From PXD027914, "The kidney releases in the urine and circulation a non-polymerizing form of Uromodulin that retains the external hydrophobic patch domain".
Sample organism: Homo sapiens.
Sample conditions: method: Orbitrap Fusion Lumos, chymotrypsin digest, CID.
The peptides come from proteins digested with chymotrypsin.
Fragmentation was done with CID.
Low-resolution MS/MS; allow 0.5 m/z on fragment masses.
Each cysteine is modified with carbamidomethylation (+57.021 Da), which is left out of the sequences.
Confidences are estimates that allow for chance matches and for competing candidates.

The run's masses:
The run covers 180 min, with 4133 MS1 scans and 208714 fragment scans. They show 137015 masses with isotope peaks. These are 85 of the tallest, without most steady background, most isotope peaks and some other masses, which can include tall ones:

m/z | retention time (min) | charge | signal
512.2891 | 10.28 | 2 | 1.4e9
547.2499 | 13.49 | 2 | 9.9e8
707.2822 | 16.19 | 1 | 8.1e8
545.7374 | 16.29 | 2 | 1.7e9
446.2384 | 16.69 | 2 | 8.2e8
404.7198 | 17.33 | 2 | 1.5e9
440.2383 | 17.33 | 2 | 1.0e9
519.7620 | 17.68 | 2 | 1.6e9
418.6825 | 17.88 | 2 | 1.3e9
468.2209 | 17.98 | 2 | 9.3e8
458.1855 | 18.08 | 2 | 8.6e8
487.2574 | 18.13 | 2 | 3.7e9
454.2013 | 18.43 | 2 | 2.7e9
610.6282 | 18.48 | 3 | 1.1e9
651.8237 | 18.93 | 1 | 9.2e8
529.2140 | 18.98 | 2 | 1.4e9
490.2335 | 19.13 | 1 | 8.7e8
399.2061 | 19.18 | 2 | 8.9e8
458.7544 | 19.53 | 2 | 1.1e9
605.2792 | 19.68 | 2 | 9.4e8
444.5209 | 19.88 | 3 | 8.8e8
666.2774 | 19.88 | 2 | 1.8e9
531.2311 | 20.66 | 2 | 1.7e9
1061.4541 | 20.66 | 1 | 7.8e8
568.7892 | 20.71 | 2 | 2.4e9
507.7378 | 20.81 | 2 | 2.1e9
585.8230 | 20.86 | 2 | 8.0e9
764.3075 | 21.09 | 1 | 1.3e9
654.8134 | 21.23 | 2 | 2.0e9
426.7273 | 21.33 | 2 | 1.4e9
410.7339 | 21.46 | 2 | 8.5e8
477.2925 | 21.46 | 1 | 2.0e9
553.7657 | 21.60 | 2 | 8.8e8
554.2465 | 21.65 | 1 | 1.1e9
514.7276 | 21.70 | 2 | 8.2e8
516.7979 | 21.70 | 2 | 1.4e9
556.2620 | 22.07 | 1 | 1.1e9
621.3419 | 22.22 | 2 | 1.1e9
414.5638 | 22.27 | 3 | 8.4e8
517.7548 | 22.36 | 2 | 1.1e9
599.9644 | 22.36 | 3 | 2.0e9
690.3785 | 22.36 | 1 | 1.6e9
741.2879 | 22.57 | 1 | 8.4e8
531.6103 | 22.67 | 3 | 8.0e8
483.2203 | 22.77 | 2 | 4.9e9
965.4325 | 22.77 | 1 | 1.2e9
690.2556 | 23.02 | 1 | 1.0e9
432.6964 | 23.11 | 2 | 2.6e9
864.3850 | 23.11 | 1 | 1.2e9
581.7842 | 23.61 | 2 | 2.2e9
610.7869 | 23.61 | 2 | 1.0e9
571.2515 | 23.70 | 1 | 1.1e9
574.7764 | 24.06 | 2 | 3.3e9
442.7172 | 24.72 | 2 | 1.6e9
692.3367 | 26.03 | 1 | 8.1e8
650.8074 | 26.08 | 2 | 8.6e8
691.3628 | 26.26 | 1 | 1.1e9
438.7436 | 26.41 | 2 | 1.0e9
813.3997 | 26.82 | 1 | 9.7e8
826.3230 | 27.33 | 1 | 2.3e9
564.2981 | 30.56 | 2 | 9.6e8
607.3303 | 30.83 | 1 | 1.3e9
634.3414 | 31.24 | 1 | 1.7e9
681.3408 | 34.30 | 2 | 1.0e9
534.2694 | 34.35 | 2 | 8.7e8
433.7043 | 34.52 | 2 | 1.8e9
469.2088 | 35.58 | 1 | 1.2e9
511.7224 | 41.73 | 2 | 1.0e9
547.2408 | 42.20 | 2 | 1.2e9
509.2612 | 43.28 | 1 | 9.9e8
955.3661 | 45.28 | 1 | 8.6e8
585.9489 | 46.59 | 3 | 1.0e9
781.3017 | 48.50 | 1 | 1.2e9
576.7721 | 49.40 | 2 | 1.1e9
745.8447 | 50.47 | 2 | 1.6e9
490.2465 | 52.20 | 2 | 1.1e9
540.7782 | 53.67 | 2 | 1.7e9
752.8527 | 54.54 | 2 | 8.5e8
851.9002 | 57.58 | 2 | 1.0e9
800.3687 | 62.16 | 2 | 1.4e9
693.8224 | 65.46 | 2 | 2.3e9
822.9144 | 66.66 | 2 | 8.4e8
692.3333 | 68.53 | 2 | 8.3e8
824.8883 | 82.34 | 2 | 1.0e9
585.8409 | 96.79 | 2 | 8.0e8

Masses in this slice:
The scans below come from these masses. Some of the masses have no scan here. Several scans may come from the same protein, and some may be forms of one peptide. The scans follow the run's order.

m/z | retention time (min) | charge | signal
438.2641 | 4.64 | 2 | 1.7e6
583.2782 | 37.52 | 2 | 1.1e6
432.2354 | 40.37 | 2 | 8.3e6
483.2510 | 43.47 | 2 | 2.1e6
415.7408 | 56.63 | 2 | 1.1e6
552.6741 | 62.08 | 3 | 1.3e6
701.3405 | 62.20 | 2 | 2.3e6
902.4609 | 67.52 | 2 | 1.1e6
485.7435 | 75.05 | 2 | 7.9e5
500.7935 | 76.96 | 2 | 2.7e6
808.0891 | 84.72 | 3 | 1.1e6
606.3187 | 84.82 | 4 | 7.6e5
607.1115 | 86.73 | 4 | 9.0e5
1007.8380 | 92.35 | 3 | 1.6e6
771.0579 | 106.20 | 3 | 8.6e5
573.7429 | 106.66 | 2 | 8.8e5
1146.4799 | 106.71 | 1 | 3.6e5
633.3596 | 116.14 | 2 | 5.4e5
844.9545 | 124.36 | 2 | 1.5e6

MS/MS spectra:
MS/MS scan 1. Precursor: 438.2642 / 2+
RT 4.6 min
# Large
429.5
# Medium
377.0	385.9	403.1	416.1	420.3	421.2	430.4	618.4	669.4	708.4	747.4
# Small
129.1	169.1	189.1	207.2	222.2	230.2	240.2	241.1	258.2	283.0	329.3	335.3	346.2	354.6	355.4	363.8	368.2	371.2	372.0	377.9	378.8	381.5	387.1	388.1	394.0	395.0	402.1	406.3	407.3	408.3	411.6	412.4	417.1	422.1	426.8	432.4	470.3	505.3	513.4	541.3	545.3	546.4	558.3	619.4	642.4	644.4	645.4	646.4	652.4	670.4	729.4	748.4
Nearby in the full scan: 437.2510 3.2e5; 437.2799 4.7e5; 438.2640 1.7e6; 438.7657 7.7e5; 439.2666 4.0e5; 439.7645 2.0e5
Best candidate: KELVAKTS (99%)
Protein: Histamine N-methyltransferase (HNMT, P50135)
Assigned peaks:
189.1	y2-H2O
207.2	y2
230.2	a2
240.2	b2-H2O
258.2	b2
335.3	y3
371.2	b3
385.9	b7 2+
388.1	y4-H2O
406.3	y4
429.5	precursor-H2O 2+
470.3	b4
505.3	y5
541.3	b5
618.4	y6
619.4	y6 M+1
652.4	b6-NH3
669.4	b6
670.4	b6 M+1
729.4	y7-H2O
747.4	y7
748.4	y7 M+1

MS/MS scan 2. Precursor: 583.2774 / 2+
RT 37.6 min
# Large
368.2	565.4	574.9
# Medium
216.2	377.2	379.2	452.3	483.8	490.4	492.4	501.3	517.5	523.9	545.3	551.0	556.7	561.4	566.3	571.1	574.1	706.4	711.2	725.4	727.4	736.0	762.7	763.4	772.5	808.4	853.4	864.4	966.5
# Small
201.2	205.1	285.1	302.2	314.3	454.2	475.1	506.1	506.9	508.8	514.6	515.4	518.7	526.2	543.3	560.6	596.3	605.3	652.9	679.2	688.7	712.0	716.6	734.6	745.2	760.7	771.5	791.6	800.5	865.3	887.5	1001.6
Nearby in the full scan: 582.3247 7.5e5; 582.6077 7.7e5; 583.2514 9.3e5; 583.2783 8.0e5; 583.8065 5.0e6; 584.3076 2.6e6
Best candidate: WDGTTDITRT (98%)
Protein: Xaa-Pro aminopeptidase 2 (XPNPEP2, O43895)
Assigned peaks:
302.2	b2
377.2	y3
490.4	y4
543.3	b5-H2O
561.4	b5
574.1	precursor-H2O 2+
605.3	y5
706.4	y6
771.5	b7-H2O
864.4	y8
865.3	y8 M+1

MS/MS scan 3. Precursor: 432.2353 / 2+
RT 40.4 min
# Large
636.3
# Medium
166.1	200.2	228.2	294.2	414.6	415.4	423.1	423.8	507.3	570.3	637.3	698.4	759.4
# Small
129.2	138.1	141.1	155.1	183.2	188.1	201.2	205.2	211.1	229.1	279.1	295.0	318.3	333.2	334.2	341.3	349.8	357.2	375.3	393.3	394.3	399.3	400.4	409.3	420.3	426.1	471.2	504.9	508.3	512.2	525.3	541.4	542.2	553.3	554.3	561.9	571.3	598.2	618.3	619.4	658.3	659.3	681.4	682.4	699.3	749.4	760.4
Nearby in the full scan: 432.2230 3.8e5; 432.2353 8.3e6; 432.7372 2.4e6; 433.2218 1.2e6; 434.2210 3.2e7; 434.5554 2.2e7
Best candidate: NLENVKF (99%)
Protein: Histamine N-methyltransferase (HNMT, P50135)
Assigned peaks:
166.1	y1
200.2	a2
228.2	b2
294.2	y2
357.2	b3
393.3	y3
423.1	precursor-H2O 2+
471.2	b4
507.3	y4
508.3	y4 M+1
553.3	b5-NH3
554.3	b5-NH3 M+1
570.3	b5
571.3	b5 M+1
618.3	y5-H2O
636.3	y5
637.3	y5 M+1
681.4	b6-NH3
682.4	b6-NH3 M+1
698.4	b6
699.3	b6 M+1
749.4	y6

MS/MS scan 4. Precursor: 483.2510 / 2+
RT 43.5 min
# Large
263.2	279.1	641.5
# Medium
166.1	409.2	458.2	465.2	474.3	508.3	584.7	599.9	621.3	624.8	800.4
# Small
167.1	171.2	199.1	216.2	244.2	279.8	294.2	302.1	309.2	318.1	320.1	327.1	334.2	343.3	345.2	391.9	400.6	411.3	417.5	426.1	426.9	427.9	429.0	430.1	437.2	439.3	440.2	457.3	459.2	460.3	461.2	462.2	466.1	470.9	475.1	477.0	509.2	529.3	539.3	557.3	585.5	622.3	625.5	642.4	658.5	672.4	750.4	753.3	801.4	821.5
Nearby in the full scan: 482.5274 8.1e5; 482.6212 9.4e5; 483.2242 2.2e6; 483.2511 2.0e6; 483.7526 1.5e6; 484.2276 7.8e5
Best candidate: SGAEIVDKF (99%)
Protein: Xaa-Pro aminopeptidase 2 (XPNPEP2, O43895)
Assigned peaks:
166.1	y1
216.2	b3
294.2	y2
327.1	b4-H2O
345.2	b4
409.2	y3
411.3	y7 2+
440.2	b5-H2O
458.2	b5
459.2	b5 M+1
474.3	precursor-H2O 2+
508.3	y4
509.2	y4 M+1
539.3	b6-H2O
557.3	b6
621.3	y5
622.3	y5 M+1
672.4	b7
750.4	y6
800.4	b8
801.4	b8 M+1
821.5	y7

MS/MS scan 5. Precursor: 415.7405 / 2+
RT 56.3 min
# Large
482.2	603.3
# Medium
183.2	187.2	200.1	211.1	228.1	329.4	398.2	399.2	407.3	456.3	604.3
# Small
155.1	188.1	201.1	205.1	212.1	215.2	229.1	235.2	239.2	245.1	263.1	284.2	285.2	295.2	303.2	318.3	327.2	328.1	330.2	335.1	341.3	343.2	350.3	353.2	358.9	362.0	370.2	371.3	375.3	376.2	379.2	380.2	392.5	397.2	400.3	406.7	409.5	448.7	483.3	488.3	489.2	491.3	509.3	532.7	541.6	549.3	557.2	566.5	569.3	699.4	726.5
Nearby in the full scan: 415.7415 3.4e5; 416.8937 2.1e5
Best candidate: NIDLSRL (65%); INDILSR (25%); VQDLRSI (5%)
The fragments do not clearly separate these candidates.
Protein: Xaa-Pro aminopeptidase 2 (XPNPEP2, O43895), if the peptide is right
Assigned peaks for the leading candidate:
200.1	a2
211.1	b2-NH3
228.1	b2
343.2	b3
375.3	y3
406.7	precursor-H2O 2+
456.3	b4
488.3	y4
603.3	y5
604.3	y5 M+1

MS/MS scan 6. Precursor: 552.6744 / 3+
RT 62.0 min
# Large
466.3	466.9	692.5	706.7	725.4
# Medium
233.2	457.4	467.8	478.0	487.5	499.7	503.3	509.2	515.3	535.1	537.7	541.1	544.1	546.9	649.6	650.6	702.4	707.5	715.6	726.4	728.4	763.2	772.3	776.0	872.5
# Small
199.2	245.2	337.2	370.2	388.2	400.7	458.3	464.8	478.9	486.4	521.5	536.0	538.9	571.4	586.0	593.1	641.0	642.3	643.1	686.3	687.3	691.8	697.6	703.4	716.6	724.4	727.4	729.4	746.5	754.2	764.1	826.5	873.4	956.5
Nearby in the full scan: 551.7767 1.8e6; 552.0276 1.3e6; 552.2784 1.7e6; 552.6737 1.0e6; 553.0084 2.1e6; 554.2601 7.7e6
Best candidate: IIGRIGDTKSEIKIL (99%)
Protein: Histamine N-methyltransferase (HNMT, P50135)
Assigned peaks:
199.2	a2
245.2	y2
457.4	y8-H2O 2+
466.3	y8 2+
478.0	b9 2+
486.4	y4
509.2	b14 3+
521.5	b10 2+
546.9	precursor-H2O 3+
586.0	b11 2+
642.3	b12 2+
702.4	y6
703.4	y6 M+1
706.7	b13 2+
715.6	y13 2+
725.4	b7
726.4	b7 M+1
754.2	b14-H2O 2+
763.2	b14 2+ or y14-H2O 2+
772.3	y14 2+
826.5	b8

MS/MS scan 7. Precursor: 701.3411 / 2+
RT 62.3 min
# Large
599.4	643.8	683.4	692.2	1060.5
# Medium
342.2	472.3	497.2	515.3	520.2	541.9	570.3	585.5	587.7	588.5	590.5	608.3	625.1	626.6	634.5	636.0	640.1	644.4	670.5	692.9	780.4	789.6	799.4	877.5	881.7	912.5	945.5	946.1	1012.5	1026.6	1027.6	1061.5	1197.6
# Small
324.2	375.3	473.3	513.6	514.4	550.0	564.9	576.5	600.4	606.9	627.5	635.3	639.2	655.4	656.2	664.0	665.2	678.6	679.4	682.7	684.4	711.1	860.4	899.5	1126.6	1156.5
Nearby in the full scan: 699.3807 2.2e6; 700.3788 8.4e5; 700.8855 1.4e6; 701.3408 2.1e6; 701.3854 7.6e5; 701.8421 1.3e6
Best candidate: DGTTDITRTVHW (99%)
Protein: Xaa-Pro aminopeptidase 2 (XPNPEP2, O43895)
Assigned peaks:
324.2	y2-H2O
342.2	y2
375.3	b4
564.9	y9 2+
599.4	b11 2+
643.8	y11 2+
692.2	precursor-H2O 2+
799.4	y6
860.4	b8
912.5	y7
1027.6	y8
1060.5	b10
1061.5	b10 M+1
1197.6	b11

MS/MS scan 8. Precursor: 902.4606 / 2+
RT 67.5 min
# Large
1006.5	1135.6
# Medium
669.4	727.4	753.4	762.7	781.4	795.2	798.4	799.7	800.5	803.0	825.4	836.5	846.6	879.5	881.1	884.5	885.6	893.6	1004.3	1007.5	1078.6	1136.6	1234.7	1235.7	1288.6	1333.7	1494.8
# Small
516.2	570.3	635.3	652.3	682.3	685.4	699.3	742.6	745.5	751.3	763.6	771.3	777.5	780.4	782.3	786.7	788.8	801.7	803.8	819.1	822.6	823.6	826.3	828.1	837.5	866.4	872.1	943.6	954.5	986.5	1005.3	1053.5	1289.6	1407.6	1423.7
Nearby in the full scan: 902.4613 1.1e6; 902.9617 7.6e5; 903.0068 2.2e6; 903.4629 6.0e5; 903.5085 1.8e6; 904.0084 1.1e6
Best candidate: INNEVVEPSAEQIAKY (99%)
Protein: Histamine N-methyltransferase (HNMT, P50135)
Assigned peaks:
570.3	b5
652.3	b6-NH3
669.4	b6
751.3	y6
780.4	b7-H2O
781.4	b7-NH3
782.3	b7-NH3 M+1
798.4	b7
822.6	y7
893.6	precursor-H2O 2+
954.5	a9
1006.5	y9
1007.5	y9 M+1
1053.5	b10
1135.6	y10
1136.6	y10 M+1
1234.7	y11
1235.7	y11 M+1
1333.7	y12
1423.7	b13
1494.8	b14

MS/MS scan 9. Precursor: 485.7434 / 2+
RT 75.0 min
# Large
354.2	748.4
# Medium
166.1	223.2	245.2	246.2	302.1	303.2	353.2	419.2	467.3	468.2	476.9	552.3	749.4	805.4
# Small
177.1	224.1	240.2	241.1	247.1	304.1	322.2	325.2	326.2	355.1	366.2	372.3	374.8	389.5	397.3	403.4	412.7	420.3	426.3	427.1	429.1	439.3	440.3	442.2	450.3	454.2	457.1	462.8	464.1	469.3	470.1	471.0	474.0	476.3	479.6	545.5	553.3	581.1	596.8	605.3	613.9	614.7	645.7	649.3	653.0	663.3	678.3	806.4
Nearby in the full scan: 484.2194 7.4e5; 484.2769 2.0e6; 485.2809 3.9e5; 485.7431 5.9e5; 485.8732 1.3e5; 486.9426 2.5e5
Best candidate: VHEWPVGF (99%)
Protein: Xaa-Pro aminopeptidase 2 (XPNPEP2, O43895)
Assigned peaks:
166.1	y1
223.2	y2
322.2	y3
366.2	b3
419.2	y4
420.3	y4 M+1
476.9	precursor-H2O 2+
552.3	b4
553.3	b4 M+1
605.3	y5
649.3	b5
748.4	b6
749.4	b6 M+1
805.4	b7
806.4	b7 M+1

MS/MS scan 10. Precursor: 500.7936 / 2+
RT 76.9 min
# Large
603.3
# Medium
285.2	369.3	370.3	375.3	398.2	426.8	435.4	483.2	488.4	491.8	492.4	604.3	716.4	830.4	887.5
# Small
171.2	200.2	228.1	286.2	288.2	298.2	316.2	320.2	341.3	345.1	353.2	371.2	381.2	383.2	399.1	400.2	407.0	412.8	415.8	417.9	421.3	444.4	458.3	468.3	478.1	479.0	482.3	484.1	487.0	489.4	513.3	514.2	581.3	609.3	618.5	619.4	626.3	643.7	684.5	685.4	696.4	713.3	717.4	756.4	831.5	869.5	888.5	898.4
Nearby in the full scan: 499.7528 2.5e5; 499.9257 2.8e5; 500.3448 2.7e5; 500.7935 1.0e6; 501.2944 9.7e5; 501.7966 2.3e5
Best candidate: IGNIDLSRL (99%)
Protein: Xaa-Pro aminopeptidase 2 (XPNPEP2, O43895)
Assigned peaks:
171.2	b2
285.2	b3
288.2	y2
370.3	a4
375.3	y3
381.2	b4-NH3
398.2	b4
399.1	b4 M+1
415.8	y7 2+
435.4	b8 2+ or y8-H2O 2+
488.4	y4
489.4	y4 M+1
491.8	precursor-H2O 2+
513.3	b5
514.2	b5 M+1
603.3	y5
604.3	y5 M+1
609.3	b6-NH3
626.3	b6
696.4	b7-NH3
713.3	b7
716.4	y6
717.4	y6 M+1
830.4	y7
831.5	y7 M+1
887.5	y8
888.5	y8 M+1

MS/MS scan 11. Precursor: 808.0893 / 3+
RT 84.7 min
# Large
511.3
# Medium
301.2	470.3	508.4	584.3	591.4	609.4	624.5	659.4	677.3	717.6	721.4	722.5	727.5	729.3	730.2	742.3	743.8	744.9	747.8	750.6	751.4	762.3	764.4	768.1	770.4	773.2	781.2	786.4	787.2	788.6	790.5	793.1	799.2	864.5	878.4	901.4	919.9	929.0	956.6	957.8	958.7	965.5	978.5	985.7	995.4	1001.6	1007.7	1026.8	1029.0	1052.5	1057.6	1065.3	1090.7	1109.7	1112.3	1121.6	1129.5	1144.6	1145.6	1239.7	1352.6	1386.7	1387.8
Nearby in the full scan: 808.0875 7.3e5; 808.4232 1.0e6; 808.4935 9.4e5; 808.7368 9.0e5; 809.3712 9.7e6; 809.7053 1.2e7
Best candidate: LEKNVPKGTVDEFSGAEIVDKF (99%)
Protein: Xaa-Pro aminopeptidase 2 (XPNPEP2, O43895)
Assigned peaks:
508.4	y4
584.3	b5
591.4	b11 2+
727.5	y20 3+
729.3	b13 2+
750.6	y6
773.2	b14 2+
878.4	y8
901.4	b17 2+
919.9	y17 2+
965.5	y9
1007.7	b19 2+
1026.8	y19 2+
1065.3	b20 2+
1090.7	y20 2+
1129.5	b21 2+

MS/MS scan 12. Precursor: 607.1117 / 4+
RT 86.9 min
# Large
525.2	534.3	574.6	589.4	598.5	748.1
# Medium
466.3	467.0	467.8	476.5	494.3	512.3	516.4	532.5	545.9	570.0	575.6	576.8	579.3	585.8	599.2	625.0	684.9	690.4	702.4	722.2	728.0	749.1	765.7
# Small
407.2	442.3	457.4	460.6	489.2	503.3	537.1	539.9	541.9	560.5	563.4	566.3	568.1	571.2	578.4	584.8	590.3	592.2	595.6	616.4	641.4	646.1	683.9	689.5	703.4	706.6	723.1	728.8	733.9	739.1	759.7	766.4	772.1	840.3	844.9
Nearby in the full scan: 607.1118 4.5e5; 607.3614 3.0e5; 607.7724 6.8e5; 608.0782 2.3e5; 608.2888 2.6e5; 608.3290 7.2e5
Relative to scan 6, the neutral mass is about 769.42 Da heavier. Shared peaks include that scan's y6, y8 2+ and y14 2+.
Best candidate: MDKKLPGIIGRIGDTKSEIKIL (99%)
Protein: Histamine N-methyltransferase (HNMT, P50135)
Assigned peaks:
442.3	b8 2+
466.3	y8 2+
503.3	b4
616.4	b5
690.4	b13 2+
702.4	y6
703.4	y6 M+1
748.1	b14 2+
765.7	y21 3+ or b21 3+
772.1	y14 2+

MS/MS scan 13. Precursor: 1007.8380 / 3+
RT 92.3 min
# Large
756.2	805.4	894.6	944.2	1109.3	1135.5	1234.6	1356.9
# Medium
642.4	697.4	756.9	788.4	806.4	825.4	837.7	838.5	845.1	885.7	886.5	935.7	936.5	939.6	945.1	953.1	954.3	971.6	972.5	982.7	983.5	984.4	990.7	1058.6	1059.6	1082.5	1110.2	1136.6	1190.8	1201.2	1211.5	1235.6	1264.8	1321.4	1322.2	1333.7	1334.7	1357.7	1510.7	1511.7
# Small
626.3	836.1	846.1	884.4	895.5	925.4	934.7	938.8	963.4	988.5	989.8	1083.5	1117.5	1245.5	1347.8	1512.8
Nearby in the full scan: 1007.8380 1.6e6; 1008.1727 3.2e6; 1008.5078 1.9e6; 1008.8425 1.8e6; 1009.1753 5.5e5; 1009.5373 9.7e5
Compared with scan 8, this peptide measures about 1217.59 Da heavier. The peaks in common include scan 8's y10, y11 and y12.
Best candidate: SKVQAQYPGVCINNEVVEPSAEQIAKY (90%)
Protein: Histamine N-methyltransferase (HNMT, P50135)
Assigned peaks:
642.4	b6
788.4	b7-NH3
805.4	b7
806.4	b7 M+1
845.1	b15 2+
884.4	b8-H2O
894.6	b16 2+
944.2	b17 2+
982.7	y17 2+
988.5	y9-H2O
1058.6	b10
1059.6	b10 M+1
1109.3	y20 2+
1135.5	y10
1136.6	y10 M+1
1190.8	y21 2+
1234.6	y11
1235.6	y11 M+1
1264.8	b23 2+
1321.4	b24 2+
1333.7	y12
1334.7	y12 M+1
1347.8	b25-H2O 2+
1356.9	b25 2+

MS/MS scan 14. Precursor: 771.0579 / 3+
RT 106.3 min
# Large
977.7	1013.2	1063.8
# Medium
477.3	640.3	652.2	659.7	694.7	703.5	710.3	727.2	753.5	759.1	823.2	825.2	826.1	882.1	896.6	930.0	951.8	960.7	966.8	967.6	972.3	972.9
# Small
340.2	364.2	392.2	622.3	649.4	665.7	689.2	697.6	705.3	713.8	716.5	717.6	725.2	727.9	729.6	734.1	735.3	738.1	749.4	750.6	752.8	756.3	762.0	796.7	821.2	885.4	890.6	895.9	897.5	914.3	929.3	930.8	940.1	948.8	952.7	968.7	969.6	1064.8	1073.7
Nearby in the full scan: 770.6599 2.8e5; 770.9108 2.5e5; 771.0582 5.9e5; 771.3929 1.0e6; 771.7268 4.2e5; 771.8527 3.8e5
Best candidate: NATAPPDLRAELGKDLQEPEF (99%)
Protein: Histamine N-methyltransferase (HNMT, P50135)
Assigned peaks:
340.2	b4-H2O
392.2	y3
652.2	y17 3+
823.2	y14 2+ or b16-H2O 2+
895.9	b17 2+
960.7	b18 2+
977.7	y17 2+
1013.2	y18 2+
1063.8	y19 2+
1073.7	b20 2+

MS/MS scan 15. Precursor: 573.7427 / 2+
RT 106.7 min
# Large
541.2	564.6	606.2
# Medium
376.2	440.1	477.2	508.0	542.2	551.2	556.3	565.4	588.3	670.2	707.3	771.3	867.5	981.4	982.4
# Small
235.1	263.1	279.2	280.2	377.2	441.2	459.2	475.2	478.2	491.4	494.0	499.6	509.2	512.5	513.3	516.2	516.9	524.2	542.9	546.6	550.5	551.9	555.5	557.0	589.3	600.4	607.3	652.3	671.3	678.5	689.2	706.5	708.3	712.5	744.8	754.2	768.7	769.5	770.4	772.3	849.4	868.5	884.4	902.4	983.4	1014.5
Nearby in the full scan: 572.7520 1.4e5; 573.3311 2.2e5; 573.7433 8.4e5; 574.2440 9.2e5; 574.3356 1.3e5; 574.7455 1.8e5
Best candidate: DFLTETCNF (99%)
Protein: Histamine N-methyltransferase (HNMT, P50135)
Assigned peaks:
235.1	a2
263.1	b2
376.2	b3
377.2	b3 M+1
440.1	y3
441.2	y3 M+1
459.2	b4-H2O
477.2	b4
478.2	b4 M+1
524.2	y4-NH3
541.2	y4
542.2	y4 M+1
564.6	precursor-H2O 2+
588.3	b5-H2O
589.3	b5-H2O M+1
606.2	b5
607.3	b5 M+1
670.2	y5
671.3	y5 M+1
689.2	b6-H2O
707.3	b6
708.3	b6 M+1
754.2	y6-NH3
771.3	y6
772.3	y6 M+1
849.4	b7-H2O
867.5	b7
868.5	b7 M+1
884.4	y7
981.4	b8
1014.5	y8-NH3

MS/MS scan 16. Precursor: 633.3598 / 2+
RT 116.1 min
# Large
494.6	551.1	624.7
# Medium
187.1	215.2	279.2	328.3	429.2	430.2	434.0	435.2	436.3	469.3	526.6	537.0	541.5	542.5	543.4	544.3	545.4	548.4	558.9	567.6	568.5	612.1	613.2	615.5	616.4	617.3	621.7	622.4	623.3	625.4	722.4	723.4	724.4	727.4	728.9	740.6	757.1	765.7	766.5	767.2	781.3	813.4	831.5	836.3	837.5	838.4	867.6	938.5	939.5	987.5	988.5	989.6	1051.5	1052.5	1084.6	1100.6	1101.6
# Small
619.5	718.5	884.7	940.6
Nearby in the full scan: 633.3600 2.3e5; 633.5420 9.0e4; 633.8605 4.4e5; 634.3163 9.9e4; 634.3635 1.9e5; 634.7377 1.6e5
Best candidate: TLLTDSSIRLF (99%)
Protein: Xaa-Pro aminopeptidase 2 (XPNPEP2, O43895)
Assigned peaks:
187.1	a2
215.2	b2
279.2	y2
328.3	b3
429.2	b4
435.2	y3
436.3	y3 M+1
494.6	b9 2+
526.6	y9 2+
548.4	y4
624.7	precursor-H2O 2+
718.5	b7
722.4	y6
813.4	b8-H2O
831.5	b8
837.5	y7
938.5	y8
987.5	b9
1051.5	y9
1100.6	b10

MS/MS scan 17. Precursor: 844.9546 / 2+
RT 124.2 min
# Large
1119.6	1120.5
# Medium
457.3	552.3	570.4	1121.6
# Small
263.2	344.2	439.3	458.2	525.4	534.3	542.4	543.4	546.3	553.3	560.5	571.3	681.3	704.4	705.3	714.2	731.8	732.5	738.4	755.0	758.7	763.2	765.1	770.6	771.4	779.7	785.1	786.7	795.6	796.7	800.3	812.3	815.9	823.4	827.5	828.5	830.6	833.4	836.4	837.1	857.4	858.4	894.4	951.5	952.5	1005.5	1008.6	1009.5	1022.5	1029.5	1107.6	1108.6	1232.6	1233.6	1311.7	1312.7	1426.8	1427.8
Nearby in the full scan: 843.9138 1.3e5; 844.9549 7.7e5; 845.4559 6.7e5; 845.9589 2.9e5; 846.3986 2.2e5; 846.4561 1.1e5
Best candidate: LLTEIPAGGRVGFDPF (99%)
Protein: Xaa-Pro aminopeptidase 2 (XPNPEP2, O43895)
Assigned peaks:
263.2	y2
439.3	b4-H2O
457.3	b4
458.2	b4 M+1
542.4	a5
552.3	b5-H2O
570.4	b5
571.3	b5 M+1
681.3	y6
731.8	y14 2+
738.4	b7
894.4	y8
951.5	y9
1005.5	y10-NH3
1008.6	b10
1009.5	b10 M+1
1022.5	y10
1107.6	b11
1119.6	y11
1120.5	y11 M+1
1232.6	y12
1233.6	y12 M+1
1311.7	b13
1312.7	b13 M+1
1426.8	b14

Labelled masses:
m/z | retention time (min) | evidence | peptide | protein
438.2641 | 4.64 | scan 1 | KELVAKTS | HNMT
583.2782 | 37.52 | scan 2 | WDGTTDITRT | XPNPEP2
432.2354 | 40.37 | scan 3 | NLENVKF | HNMT
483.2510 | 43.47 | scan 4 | SGAEIVDKF | XPNPEP2
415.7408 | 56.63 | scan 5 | NIDLSRL (uncertain) | XPNPEP2, if the peptide is right
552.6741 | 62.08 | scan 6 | IIGRIGDTKSEIKIL | HNMT
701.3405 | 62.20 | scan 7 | DGTTDITRTVHW | XPNPEP2
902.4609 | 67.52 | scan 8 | INNEVVEPSAEQIAKY | HNMT
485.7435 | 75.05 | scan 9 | VHEWPVGF | XPNPEP2
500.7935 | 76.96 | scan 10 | IGNIDLSRL | XPNPEP2
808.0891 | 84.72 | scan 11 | LEKNVPKGTVDEFSGAEIVDKF | XPNPEP2
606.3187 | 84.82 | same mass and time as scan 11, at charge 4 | LEKNVPKGTVDEFSGAEIVDKF | XPNPEP2
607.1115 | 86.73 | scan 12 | MDKKLPGIIGRIGDTKSEIKIL | HNMT
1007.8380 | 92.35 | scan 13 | SKVQAQYPGVCINNEVVEPSAEQIAKY | HNMT
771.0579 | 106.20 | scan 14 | NATAPPDLRAELGKDLQEPEF | HNMT
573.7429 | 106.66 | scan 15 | DFLTETCNF | HNMT
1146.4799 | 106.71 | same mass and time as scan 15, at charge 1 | DFLTETCNF | HNMT
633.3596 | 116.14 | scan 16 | TLLTDSSIRLF | XPNPEP2
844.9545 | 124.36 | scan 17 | LLTEIPAGGRVGFDPF | XPNPEP2

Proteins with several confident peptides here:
- Scans 1, 3, 6, 8, 12, 13, 14 and 15: 8 peptides of Histamine N-methyltransferase (HNMT, P50135). These scans cover residues 36-57, 72-113 and 242-271 of its 292 residues.
- Scans 2, 4, 7, 9, 10, 11, 16 and 17: 8 peptides of Xaa-Pro aminopeptidase 2 (XPNPEP2, O43895). These scans cover residues 144-159, 266-276, 383-404, 456-468, 484-492 and 532-539 of its 674 residues. Scan 5 may belong here too.